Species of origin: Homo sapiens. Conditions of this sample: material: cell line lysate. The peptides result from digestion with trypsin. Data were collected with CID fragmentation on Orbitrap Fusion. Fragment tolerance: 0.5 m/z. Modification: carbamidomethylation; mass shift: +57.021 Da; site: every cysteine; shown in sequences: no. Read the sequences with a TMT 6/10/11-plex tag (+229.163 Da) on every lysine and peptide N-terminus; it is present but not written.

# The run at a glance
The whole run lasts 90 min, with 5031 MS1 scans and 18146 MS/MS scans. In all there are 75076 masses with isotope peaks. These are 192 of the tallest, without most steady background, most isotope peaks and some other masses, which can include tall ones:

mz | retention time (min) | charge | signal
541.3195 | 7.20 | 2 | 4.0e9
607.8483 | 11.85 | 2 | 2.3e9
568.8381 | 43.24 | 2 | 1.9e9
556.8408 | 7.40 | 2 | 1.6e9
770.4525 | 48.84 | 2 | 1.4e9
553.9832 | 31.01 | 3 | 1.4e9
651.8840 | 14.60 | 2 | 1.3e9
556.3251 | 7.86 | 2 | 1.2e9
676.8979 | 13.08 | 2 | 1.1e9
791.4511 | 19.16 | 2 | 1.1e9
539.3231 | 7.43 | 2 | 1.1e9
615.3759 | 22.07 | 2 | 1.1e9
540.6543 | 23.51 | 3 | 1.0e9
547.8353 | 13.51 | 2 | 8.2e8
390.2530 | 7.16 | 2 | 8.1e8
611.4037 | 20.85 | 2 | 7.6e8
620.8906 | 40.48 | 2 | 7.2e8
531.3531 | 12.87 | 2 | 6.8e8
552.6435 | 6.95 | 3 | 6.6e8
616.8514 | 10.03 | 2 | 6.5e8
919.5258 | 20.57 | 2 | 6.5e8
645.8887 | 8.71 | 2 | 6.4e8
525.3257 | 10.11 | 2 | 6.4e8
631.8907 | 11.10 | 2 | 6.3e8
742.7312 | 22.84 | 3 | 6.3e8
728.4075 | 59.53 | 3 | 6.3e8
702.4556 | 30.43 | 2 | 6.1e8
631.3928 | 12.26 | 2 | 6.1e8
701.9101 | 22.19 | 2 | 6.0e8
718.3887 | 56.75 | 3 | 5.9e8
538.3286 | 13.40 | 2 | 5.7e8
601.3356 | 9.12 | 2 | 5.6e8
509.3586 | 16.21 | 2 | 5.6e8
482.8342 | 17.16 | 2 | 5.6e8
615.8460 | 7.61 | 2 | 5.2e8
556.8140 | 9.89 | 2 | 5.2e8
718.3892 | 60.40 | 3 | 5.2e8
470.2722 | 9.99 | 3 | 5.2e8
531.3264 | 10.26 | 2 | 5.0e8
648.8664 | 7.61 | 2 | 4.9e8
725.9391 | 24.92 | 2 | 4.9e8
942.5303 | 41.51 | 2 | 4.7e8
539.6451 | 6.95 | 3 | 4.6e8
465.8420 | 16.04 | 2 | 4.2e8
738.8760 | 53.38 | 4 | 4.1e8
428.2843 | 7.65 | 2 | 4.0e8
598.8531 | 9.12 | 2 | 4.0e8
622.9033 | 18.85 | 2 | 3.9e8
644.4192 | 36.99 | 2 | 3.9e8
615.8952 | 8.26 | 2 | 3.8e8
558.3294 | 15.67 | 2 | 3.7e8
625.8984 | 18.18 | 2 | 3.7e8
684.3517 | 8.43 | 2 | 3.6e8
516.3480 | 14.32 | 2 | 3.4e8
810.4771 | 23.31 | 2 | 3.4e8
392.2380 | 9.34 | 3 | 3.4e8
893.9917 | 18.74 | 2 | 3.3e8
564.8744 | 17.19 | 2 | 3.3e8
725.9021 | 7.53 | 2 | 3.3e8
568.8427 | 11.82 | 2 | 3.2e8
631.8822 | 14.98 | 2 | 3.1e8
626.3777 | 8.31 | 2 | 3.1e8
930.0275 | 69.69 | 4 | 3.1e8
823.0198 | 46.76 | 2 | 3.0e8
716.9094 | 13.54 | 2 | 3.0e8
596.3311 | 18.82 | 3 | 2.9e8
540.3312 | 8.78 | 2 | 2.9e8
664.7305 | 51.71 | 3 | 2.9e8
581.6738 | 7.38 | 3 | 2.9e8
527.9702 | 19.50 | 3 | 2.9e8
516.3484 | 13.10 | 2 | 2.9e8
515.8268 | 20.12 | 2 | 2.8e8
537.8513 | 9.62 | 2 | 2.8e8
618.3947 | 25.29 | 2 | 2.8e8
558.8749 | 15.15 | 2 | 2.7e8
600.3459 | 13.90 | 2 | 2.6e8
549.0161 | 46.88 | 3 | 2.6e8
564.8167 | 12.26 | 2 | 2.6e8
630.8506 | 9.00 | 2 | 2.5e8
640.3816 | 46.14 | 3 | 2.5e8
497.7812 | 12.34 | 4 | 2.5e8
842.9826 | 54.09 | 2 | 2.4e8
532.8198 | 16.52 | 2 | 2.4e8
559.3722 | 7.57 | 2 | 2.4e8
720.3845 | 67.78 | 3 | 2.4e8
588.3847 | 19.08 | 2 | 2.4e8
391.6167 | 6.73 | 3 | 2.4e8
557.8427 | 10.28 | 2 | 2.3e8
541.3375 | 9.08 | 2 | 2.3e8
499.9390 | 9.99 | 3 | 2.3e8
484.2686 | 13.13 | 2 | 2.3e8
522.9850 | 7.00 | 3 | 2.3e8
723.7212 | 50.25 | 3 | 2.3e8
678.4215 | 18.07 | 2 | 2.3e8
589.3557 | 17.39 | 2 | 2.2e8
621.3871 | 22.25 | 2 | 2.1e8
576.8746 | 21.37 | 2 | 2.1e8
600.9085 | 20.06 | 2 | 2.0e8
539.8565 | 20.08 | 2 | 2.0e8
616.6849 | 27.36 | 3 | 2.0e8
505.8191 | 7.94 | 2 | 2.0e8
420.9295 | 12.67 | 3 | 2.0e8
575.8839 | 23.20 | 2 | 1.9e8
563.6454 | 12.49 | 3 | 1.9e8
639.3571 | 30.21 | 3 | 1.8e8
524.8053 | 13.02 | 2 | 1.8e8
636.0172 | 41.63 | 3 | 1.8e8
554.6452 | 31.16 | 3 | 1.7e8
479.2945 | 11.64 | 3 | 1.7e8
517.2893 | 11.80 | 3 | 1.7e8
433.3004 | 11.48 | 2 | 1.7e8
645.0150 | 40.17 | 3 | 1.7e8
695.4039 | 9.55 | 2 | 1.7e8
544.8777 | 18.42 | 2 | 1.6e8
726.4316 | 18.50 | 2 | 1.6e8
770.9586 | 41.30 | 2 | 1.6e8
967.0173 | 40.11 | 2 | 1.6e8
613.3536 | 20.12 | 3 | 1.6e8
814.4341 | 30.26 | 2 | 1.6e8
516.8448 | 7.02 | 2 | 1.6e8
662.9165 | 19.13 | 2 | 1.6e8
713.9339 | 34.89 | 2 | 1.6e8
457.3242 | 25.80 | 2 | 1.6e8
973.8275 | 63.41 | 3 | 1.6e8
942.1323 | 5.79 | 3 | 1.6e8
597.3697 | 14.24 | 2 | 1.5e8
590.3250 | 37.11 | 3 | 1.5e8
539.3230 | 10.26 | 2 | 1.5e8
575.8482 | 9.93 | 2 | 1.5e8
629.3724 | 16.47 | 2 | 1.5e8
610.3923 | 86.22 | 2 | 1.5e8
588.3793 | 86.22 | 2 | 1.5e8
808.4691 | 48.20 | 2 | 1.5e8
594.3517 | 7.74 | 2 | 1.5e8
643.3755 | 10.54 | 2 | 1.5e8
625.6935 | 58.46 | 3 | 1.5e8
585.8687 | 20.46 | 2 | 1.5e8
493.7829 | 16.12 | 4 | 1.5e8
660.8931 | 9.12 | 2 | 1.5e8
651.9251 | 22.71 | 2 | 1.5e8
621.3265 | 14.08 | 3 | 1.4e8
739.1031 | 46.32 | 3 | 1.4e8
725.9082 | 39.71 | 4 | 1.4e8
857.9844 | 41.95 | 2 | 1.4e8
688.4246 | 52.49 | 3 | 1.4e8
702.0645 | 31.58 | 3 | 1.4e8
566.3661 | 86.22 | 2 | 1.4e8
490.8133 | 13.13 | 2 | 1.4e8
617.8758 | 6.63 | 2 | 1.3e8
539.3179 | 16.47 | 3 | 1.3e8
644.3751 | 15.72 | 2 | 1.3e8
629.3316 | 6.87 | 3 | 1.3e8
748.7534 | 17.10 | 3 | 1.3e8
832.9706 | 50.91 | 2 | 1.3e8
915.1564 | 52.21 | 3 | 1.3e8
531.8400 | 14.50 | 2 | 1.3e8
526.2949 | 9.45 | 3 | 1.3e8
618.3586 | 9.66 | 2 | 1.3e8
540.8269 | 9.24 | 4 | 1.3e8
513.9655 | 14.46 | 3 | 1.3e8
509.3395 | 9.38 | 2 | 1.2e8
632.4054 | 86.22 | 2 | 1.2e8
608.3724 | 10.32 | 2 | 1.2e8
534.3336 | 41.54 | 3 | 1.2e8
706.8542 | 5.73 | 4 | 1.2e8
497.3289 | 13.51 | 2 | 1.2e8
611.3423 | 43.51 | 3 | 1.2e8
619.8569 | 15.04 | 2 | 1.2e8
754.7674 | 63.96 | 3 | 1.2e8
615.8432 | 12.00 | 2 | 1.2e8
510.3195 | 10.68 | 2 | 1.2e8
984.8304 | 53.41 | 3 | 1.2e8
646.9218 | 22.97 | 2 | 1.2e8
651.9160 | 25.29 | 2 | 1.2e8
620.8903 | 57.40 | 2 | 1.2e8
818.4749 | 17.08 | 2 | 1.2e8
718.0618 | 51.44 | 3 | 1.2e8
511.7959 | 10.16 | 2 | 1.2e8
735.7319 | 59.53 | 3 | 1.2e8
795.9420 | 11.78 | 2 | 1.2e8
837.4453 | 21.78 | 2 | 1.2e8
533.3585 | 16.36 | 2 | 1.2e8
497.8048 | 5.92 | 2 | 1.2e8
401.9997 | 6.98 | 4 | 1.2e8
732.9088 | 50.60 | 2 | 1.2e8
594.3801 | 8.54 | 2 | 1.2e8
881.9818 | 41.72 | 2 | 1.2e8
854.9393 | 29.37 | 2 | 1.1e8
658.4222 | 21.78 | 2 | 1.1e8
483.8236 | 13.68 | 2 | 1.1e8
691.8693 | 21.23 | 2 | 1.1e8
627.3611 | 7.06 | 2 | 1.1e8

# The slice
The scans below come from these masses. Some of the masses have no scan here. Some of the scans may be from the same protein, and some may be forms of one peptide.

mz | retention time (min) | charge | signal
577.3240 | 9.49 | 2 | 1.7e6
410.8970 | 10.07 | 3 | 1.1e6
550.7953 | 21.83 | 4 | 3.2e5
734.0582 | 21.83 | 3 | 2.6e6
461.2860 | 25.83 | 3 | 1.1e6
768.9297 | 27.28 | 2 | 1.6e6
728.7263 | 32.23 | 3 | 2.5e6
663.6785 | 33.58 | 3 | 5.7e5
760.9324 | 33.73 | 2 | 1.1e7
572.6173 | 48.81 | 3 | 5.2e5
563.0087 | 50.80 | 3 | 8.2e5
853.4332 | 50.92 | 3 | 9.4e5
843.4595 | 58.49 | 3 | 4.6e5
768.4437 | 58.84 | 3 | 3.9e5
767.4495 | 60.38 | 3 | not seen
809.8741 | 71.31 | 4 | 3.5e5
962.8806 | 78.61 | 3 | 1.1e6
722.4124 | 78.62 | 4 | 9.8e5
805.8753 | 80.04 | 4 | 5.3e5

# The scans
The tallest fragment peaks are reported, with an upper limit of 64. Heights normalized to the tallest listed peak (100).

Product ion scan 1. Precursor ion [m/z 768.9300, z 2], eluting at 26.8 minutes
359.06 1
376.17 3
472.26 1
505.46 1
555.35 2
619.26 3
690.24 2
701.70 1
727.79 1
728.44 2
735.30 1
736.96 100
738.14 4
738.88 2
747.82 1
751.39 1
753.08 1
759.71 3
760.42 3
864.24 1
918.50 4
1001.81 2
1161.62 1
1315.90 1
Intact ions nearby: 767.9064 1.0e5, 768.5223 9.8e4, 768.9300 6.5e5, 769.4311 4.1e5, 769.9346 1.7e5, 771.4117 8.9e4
Call: ELM(ox)WLNEK, 90%
Peak annotations:
376.17 y1
759.71 precursor-H2O^2

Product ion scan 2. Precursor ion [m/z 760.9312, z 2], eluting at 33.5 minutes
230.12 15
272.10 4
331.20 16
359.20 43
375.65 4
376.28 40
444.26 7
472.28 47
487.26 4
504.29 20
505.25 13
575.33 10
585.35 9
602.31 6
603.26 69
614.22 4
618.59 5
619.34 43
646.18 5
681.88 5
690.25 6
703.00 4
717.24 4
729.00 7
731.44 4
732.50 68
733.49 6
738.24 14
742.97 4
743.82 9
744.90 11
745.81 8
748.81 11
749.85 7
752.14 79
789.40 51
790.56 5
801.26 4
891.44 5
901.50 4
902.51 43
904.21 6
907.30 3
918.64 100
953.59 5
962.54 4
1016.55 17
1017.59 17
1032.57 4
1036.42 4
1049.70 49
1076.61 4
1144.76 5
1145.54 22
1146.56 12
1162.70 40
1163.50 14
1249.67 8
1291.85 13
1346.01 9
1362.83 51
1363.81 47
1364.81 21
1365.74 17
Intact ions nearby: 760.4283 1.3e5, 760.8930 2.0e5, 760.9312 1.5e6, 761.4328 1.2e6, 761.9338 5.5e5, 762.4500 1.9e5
Call: ELMWLNEK, 99%
Peak annotations:
376.28 y1
619.34 y3
732.50 y4
918.64 y5
1049.70 y6
1162.70 y7
359.20 b1
472.28 b2
603.26 b3
789.40 b4
902.51 b5
1016.55 b6
1145.54 b7
487.26 y2-H2O
602.31 y3-NH3
901.50 y5-NH3
1032.57 y6-NH3
1144.76 y7-H2O
585.35 b3-H2O
331.20 a1
444.26 a2
575.33 a3
752.14 precursor-H2O^2
733.49 y4 13C
790.56 b4 13C
1146.56 b7 13C
1163.50 y7 13C

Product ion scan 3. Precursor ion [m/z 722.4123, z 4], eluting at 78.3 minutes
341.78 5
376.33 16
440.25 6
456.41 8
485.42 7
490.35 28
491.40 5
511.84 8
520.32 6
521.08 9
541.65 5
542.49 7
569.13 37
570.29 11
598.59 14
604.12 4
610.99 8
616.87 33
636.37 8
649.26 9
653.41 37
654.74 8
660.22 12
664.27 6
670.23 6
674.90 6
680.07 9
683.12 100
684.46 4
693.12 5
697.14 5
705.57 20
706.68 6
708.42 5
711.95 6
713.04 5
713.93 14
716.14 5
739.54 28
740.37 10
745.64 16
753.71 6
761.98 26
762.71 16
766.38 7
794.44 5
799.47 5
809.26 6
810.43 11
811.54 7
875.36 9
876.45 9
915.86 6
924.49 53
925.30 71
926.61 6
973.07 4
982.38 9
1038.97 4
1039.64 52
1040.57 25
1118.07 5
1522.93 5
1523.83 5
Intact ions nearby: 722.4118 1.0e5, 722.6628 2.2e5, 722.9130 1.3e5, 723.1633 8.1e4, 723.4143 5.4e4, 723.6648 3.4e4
Call: ILLLQNDPCLLPEVCLLYNK, 99%
Peak annotations:
376.33 y1
490.35 y2
653.41 y3
766.38 y4
440.25 y5^2
683.12 y9^2
739.54 y10^2
876.45 y12^2
982.38 y14^2
1038.97 y15^2
456.41 b2
569.13 b8^2
705.57 b10^2
1522.93 b11
761.98 b11^2
636.37 y3-NH3
973.07 y14-H2O^2
810.43 b12^2 or b5
924.49 y13^2 or b14^2
1039.64 y6 or b7
491.40 y2 13C
1523.83 b11 13C

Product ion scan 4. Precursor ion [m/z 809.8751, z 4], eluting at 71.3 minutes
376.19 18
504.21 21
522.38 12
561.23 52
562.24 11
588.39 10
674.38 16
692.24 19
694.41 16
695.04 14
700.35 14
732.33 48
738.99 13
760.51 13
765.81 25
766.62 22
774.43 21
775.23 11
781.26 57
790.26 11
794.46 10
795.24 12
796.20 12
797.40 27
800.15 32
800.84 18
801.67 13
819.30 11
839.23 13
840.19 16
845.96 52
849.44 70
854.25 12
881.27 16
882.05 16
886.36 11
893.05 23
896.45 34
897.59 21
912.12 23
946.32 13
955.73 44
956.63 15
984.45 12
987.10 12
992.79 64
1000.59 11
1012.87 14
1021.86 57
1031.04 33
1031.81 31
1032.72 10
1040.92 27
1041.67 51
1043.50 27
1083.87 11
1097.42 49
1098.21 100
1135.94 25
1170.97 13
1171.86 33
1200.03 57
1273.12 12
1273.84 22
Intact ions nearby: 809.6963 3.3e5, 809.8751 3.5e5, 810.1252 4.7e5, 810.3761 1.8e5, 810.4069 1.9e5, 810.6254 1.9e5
Call: EGSGGGGGM(ox)DDIFSHIFGGGLFGFMGNQSR, 90%
Peak annotations:
504.21 y4
561.23 y5
692.24 y6
839.23 y7
896.45 y8
1043.50 y9
522.38 y9^2
794.46 y15^2
674.38 b6
955.73 b17^2
1012.87 b19^2
1040.92 b20^2
1097.42 b21^2
1170.97 b22^2
1200.03 b23^2
1273.12 b24^2 or y24-H2O^2
562.24 y5 13C
897.59 y8 13C

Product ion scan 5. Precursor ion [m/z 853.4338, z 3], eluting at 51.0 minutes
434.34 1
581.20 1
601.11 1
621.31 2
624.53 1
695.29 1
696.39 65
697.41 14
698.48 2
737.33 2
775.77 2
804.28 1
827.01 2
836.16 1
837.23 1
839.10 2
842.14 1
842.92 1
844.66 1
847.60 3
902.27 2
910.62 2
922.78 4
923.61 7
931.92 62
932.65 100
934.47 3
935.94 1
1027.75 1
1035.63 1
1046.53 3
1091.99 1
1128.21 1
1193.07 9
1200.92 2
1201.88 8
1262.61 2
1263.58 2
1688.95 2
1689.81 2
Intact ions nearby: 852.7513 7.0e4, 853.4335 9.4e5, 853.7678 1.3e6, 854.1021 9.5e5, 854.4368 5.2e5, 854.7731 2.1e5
Call: GFFDPNTHENLTYLQLLER and a sodium ion in place of a proton (+21.982 Da), position not fixed by the fragments, 90%
Peak annotations:
934.47 y7
931.92 y15^2
696.39 b4
1193.07 b18^2
922.78 y15-H2O^2
847.60 precursor-H2O^3
697.41 b4 13C

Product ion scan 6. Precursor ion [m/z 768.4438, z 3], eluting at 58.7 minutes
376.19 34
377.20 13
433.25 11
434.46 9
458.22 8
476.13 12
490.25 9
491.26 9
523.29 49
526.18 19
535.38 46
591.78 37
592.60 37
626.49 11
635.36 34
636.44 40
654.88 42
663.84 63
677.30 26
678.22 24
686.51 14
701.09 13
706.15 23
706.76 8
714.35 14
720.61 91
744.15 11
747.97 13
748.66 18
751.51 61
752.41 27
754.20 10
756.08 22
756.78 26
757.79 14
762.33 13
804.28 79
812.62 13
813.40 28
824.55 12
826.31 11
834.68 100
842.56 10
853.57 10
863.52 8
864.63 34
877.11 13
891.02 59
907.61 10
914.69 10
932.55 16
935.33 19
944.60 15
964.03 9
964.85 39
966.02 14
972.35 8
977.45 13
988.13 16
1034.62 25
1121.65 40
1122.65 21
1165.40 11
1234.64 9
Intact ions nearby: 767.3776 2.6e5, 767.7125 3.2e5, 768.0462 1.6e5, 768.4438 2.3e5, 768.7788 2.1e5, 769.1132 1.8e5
Call: VPNQYTHLSGLLDIFK, 99%
Peak annotations:
376.19 y1
523.29 y2
636.44 y3
751.51 y4
864.63 y5
1034.62 y7
1121.65 y8
686.51 y10^2
988.13 y15^2
932.55 b6
535.38 b7^2
591.78 b8^2
635.36 b9^2
663.84 b10^2
720.61 b11^2
834.68 b13^2
891.02 b14^2
964.85 b15^2
813.40 b5-H2O
626.49 b9-H2O^2
654.88 b10-H2O^2
752.41 y4 13C
1122.65 y8 13C

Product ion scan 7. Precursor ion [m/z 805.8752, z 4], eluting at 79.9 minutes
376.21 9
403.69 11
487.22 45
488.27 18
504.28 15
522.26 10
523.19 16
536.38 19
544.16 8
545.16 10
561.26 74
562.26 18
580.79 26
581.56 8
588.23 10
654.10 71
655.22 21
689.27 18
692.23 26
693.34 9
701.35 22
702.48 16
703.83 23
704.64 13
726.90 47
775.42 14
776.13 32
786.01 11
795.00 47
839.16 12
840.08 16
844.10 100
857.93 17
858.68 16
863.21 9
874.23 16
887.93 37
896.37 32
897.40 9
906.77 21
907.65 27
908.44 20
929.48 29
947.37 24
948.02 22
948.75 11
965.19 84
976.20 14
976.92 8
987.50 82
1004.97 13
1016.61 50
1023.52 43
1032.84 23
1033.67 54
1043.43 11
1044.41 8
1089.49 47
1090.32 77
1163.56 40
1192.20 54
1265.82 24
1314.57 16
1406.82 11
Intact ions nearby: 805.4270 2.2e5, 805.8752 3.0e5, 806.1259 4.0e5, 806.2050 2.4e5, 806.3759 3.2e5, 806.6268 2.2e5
Against scan 4, the neutral mass is about 16.00 Da lighter. The peaks in common include scan 4's y4, y5, y6, y7, y8, y9 and y9^2. Moved by the same mass, divided by the ion's charge: scan 4's b17^2 to 947.37, b20^2 to 1032.84, b21^2 to 1089.49.
Call: EGSGGGGGMDDIFSHIFGGGLFGFMGNQSR, 90%
Peak annotations:
504.28 y4
561.26 y5
692.23 y6
839.16 y7
896.37 y8
1043.43 y9
522.26 y9^2
863.21 y16^2
887.93 y26^3
874.23 b16^2
947.37 b17^2
976.20 b18^2
1032.84 b20^2
1089.49 b21^2
544.16 y5-NH3
906.77 y17^2 or y27^3
562.26 y5 13C
693.34 y6 13C
897.40 y8 13C
1044.41 y9 13C

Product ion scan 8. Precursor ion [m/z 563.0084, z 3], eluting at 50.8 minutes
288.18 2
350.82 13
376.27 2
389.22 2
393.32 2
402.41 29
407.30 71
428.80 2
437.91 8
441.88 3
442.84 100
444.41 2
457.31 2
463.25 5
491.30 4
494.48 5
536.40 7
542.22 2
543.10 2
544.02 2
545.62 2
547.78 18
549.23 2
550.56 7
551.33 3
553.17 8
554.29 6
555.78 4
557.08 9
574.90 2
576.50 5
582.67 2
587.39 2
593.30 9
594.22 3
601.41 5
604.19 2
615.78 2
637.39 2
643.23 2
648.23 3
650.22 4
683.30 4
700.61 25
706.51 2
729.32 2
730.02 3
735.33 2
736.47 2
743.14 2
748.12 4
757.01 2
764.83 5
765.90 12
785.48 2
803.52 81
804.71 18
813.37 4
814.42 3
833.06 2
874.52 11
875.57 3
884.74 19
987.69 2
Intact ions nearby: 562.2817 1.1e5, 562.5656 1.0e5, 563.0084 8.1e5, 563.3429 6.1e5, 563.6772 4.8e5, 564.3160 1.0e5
Call: AASAAVLAPLGFTLR, 99%
Peak annotations:
389.22 y3
536.40 y4
593.30 y5
803.52 y7
402.41 y7^2
874.52 y8
437.91 y8^2
987.69 y9
494.48 y9^2
601.41 b5
350.82 b6^2
407.30 b7^2
884.74 b8
442.84 b8^2
547.78 b10^2
757.01 b14^2
700.61 b13^2 or b6
557.08 precursor-H2O^3
594.22 y5 13C
804.71 y7 13C
875.57 y8 13C

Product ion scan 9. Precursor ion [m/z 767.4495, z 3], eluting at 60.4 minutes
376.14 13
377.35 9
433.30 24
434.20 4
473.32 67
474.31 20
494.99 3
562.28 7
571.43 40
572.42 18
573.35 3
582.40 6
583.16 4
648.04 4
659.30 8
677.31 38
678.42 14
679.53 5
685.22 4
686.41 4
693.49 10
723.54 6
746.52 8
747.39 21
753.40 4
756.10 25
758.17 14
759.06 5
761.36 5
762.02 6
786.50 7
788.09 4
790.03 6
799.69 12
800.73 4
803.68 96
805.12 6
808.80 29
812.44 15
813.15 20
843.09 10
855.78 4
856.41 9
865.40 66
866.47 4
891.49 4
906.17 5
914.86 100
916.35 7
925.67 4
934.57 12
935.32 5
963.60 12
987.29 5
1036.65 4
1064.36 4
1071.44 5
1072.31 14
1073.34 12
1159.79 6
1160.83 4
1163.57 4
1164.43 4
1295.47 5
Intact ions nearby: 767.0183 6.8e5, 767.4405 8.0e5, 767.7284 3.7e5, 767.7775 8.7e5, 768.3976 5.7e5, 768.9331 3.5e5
Call: VLEGLREDMLETLVPK, 99%
Peak annotations:
376.14 y1
473.32 y2
786.50 y5
1159.79 y8
758.17 b11^2
808.80 b12^2
914.86 b14^2
723.54 b5-H2O
799.69 b12-H2O^2
571.43 b3 or b8^2
693.49 b10^2 or y10-H2O^2
865.40 y13^2 or b13^2
474.31 y2 13C
1160.83 y8 13C

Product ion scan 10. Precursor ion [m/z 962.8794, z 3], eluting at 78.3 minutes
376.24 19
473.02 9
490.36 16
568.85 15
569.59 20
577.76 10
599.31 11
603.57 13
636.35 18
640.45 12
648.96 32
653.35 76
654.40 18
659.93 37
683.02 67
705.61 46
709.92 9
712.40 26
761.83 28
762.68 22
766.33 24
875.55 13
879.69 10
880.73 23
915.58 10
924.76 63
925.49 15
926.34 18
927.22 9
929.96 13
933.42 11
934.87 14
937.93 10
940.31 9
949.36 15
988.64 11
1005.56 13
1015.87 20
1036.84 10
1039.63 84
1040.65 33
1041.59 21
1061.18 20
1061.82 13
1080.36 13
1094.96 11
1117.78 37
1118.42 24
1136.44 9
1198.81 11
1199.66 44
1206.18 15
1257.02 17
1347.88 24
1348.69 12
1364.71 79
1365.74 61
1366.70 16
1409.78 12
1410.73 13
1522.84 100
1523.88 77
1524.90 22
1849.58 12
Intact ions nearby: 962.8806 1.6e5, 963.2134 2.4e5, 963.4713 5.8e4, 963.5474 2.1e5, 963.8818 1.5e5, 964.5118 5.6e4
Same neutral mass as scan 3, at another charge and at about the same time. The peaks in common include scan 3's b10^2, b11, b11^2, y1, y2, y3, y4 and y9^2.
Call: ILLLQNDPCLLPEVCLLYNK, 99%
Peak annotations:
376.24 y1
490.36 y2
653.35 y3
766.33 y4
1364.71 y9
683.02 y9^2
568.85 b8^2
648.96 b9^2
1409.78 b10
705.61 b10^2
1522.84 b11
761.83 b11^2
1061.18 b16^2
1117.78 b17^2
1199.66 b18^2
636.35 y3-NH3
915.58 b14-H2O^2 or y13-H2O^2
924.76 y13^2 or b14^2
1039.63 b7 or y6
654.40 y3 13C
1365.74 y9 13C
1410.73 b10 13C
1523.88 b11 13C

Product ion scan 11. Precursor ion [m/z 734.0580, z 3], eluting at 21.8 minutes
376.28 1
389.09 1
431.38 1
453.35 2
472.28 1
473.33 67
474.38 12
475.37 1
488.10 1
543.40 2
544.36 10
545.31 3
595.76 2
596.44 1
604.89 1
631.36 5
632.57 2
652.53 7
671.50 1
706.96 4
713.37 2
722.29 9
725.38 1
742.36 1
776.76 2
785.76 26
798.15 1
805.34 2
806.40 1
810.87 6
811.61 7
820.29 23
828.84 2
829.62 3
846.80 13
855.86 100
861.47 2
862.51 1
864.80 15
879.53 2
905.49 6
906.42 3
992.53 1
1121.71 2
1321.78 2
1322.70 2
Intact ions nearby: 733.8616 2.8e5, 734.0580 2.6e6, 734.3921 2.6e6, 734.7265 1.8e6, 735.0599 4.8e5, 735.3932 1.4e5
Call: EAIQAYSESLM(ox)TSAPK, 99%
Peak annotations:
473.33 y2
544.36 y3
631.36 y4
829.62 y13^2
543.40 b3
905.49 b6
1121.71 b8
1321.78 b10
785.76 b12^2
828.84 b13^2
864.80 b14^2
652.53 b10-H2O^2
855.86 b14-H2O^2 or b14-NH3^2
474.38 y2 13C
545.31 y3 13C
906.42 b6 13C
1322.70 b10 13C

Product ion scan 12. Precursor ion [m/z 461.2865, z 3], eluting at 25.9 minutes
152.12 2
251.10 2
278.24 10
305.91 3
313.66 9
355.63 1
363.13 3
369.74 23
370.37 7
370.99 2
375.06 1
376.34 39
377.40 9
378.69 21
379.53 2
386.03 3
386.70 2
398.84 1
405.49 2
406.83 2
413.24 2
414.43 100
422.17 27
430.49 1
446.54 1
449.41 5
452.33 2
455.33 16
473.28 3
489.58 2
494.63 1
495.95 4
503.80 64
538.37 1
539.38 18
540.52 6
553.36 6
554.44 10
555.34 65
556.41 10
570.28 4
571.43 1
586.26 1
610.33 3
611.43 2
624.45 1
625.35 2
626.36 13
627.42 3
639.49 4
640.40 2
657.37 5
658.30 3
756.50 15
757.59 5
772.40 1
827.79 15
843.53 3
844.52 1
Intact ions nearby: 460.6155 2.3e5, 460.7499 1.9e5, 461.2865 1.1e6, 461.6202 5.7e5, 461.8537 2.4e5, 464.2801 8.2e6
Call: VELSPGPPK, 65%; else LLDSPGPPK, 15%
The evidence is split between these peptides.
Peak annotations under the best match:
376.34 y1
473.28 y2
570.28 y3
378.69 b5^2
503.80 b8^2
610.33 y4-NH3
377.40 y1 13C
611.43 y4-NH3 13C

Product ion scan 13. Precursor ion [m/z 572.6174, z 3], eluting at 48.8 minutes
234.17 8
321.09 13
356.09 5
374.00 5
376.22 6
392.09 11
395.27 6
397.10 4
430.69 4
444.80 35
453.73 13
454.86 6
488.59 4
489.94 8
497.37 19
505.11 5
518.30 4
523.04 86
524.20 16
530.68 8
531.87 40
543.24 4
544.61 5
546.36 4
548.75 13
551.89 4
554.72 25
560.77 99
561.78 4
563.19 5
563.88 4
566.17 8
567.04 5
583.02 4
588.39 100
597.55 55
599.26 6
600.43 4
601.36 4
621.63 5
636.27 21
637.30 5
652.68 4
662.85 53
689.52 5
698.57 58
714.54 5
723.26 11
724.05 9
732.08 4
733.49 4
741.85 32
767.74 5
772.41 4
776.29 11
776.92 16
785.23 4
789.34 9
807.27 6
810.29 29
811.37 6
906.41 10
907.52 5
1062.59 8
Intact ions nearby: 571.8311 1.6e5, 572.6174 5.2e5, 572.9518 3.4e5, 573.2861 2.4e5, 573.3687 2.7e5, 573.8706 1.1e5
Call: IDFDSVSSIMASSQ, 99%
Peak annotations:
234.17 y2
321.09 y3
392.09 y4
523.04 y5
636.27 y6
723.26 y7
810.29 y8
807.27 b5
906.41 b6
453.73 b6^2
497.37 b7^2
597.55 b9^2
662.85 b10^2
698.57 b11^2
741.85 b12^2
505.11 y5-H2O
789.34 b5-H2O
531.87 b8-H2O^2
588.39 b9-H2O^2
776.29 b13-H2O^2
524.20 y5 13C
637.30 y6 13C
811.37 y8 13C
907.52 b6 13C

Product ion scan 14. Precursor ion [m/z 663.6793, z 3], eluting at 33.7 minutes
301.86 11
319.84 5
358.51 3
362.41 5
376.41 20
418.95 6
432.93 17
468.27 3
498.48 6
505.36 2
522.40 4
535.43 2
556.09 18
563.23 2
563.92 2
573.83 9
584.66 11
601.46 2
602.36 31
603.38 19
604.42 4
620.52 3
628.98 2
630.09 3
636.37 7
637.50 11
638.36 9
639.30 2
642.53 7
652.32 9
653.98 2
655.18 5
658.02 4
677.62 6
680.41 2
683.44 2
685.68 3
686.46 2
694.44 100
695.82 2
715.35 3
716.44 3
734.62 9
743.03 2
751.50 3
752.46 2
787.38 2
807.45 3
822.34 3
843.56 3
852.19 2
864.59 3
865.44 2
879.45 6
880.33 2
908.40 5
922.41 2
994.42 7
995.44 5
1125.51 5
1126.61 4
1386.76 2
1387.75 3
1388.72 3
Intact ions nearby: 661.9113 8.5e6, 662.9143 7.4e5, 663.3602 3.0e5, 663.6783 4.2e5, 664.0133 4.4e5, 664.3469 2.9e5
Call: THLGLIMDGWNSM(ox)IR, 99%
Peak annotations:
522.40 y4
636.37 y5
822.34 y6
879.45 y7
994.42 y8
1125.51 y9
468.27 b2
319.84 b4^2
751.50 b5
376.41 b5^2
864.59 b6
432.93 b6^2
498.48 b7^2
556.09 b8^2
584.66 b9^2
734.62 b11^2
695.82 y12-H2O^2
752.46 b5 13C
865.44 b6 13C
880.33 y7 13C
995.44 y8 13C
1126.61 y9 13C

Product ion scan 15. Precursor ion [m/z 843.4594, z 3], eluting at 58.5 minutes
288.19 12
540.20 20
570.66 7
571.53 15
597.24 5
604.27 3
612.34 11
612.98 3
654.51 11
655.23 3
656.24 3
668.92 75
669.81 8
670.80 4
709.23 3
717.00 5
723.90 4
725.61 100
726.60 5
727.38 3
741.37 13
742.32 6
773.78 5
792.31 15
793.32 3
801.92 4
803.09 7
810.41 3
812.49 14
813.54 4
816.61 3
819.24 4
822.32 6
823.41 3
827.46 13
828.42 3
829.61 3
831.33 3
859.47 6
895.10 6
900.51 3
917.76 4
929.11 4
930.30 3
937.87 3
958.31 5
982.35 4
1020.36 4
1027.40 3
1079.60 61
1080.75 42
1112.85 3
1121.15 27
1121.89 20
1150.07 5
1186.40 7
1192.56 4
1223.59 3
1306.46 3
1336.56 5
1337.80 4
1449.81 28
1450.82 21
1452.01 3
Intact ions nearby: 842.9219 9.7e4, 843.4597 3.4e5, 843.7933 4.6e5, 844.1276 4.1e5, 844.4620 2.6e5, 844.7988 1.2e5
Call: FRWENNFLIPGLASGPPDLR, 99%
Peak annotations:
288.19 y2
654.51 y6
741.37 y7
812.49 y8
1079.60 y11
540.20 y11^2
1223.59 b7
612.34 b7^2
668.92 b8^2
1449.81 b9
725.61 b9^2
1121.15 b18^2
742.32 y7 13C
813.54 y8 13C
1080.75 y11 13C
1450.82 b9 13C

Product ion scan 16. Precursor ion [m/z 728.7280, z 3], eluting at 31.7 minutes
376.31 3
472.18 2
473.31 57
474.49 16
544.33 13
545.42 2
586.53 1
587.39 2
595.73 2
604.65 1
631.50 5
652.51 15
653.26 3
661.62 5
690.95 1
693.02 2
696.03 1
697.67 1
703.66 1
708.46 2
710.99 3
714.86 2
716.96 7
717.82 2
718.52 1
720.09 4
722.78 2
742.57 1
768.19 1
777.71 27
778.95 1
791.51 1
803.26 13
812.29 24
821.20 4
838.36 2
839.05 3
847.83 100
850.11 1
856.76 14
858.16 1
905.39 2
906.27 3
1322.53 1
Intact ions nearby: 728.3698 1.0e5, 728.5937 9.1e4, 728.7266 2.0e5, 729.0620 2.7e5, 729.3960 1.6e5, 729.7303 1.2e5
Compared with scan 11, the neutral mass is about 15.99 Da lighter. Shared peaks include that scan's y2 and y3. Moved by the same mass, divided by the ion's charge: that scan's b12^2 to 777.71, b14^2 to 856.76.
Call: EAIQAYSESLMTSAPK, 90%
Peak annotations:
376.31 y1
473.31 y2
544.33 y3
661.62 b10^2
777.71 b12^2
856.76 b14^2
652.51 b10-H2O^2
847.83 b14-H2O^2
722.78 precursor-H2O^3
474.49 y2 13C
545.42 y3 13C

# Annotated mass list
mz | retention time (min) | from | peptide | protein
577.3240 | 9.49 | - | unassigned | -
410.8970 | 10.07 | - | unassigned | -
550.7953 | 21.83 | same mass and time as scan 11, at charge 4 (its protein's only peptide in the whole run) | EAIQAYSESLM(ox)TSAPK | SCARB1 (or a close relative) (rests on one peptide)
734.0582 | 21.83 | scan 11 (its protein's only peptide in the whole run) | EAIQAYSESLM(ox)TSAPK | SCARB1 (or a close relative) (rests on one peptide)
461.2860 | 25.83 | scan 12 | VELSPGPPK (uncertain) | -
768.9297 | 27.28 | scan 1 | ELM(ox)WLNEK | PLEC
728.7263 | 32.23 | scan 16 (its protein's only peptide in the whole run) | EAIQAYSESLMTSAPK | SCARB1 (or a close relative) (rests on one peptide)
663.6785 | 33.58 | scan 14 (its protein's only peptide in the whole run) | THLGLIMDGWNSM(ox)IR | SACM1L (rests on one peptide)
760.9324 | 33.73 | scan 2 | ELMWLNEK | PLEC
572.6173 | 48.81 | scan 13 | IDFDSVSSIMASSQ | EIF3K
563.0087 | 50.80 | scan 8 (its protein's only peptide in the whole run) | AASAAVLAPLGFTLR | NUS1 (rests on one peptide)
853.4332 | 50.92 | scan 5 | GFFDPNTHENLTYLQLLER plus a sodium ion in place of a proton (+21.982 Da), site not determined | PLEC (or a close relative)
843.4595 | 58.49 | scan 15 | FRWENNFLIPGLASGPPDLR | RAB3GAP1
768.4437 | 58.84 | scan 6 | VPNQYTHLSGLLDIFK | RAB3GAP1
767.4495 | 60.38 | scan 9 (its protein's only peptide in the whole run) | VLEGLREDMLETLVPK | GPKOW (rests on one peptide)
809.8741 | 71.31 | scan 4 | EGSGGGGGM(ox)DDIFSHIFGGGLFGFMGNQSR | DNAJA2
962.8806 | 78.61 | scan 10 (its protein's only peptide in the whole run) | ILLLQNDPCLLPEVCLLYNK | ZC3HAV1L (rests on one peptide)
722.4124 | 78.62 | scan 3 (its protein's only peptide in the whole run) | ILLLQNDPCLLPEVCLLYNK | ZC3HAV1L (rests on one peptide)
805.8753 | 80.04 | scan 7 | EGSGGGGGMDDIFSHIFGGGLFGFMGNQSR | DNAJA2

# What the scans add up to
- Scans 1, 2 and 5: 2 peptides of Plectin (PLEC, Q15149). These scans cover residues 765-772 and 2989-3007 of its 4684 residues. 1 of the peptides could also come from a close relative.
- Scans 6 and 15: 2 peptides of Rab3 GTPase-activating protein catalytic subunit (RAB3GAP1, Q15042). These scans cover residues 198-213 and 490-509 of its 981 residues.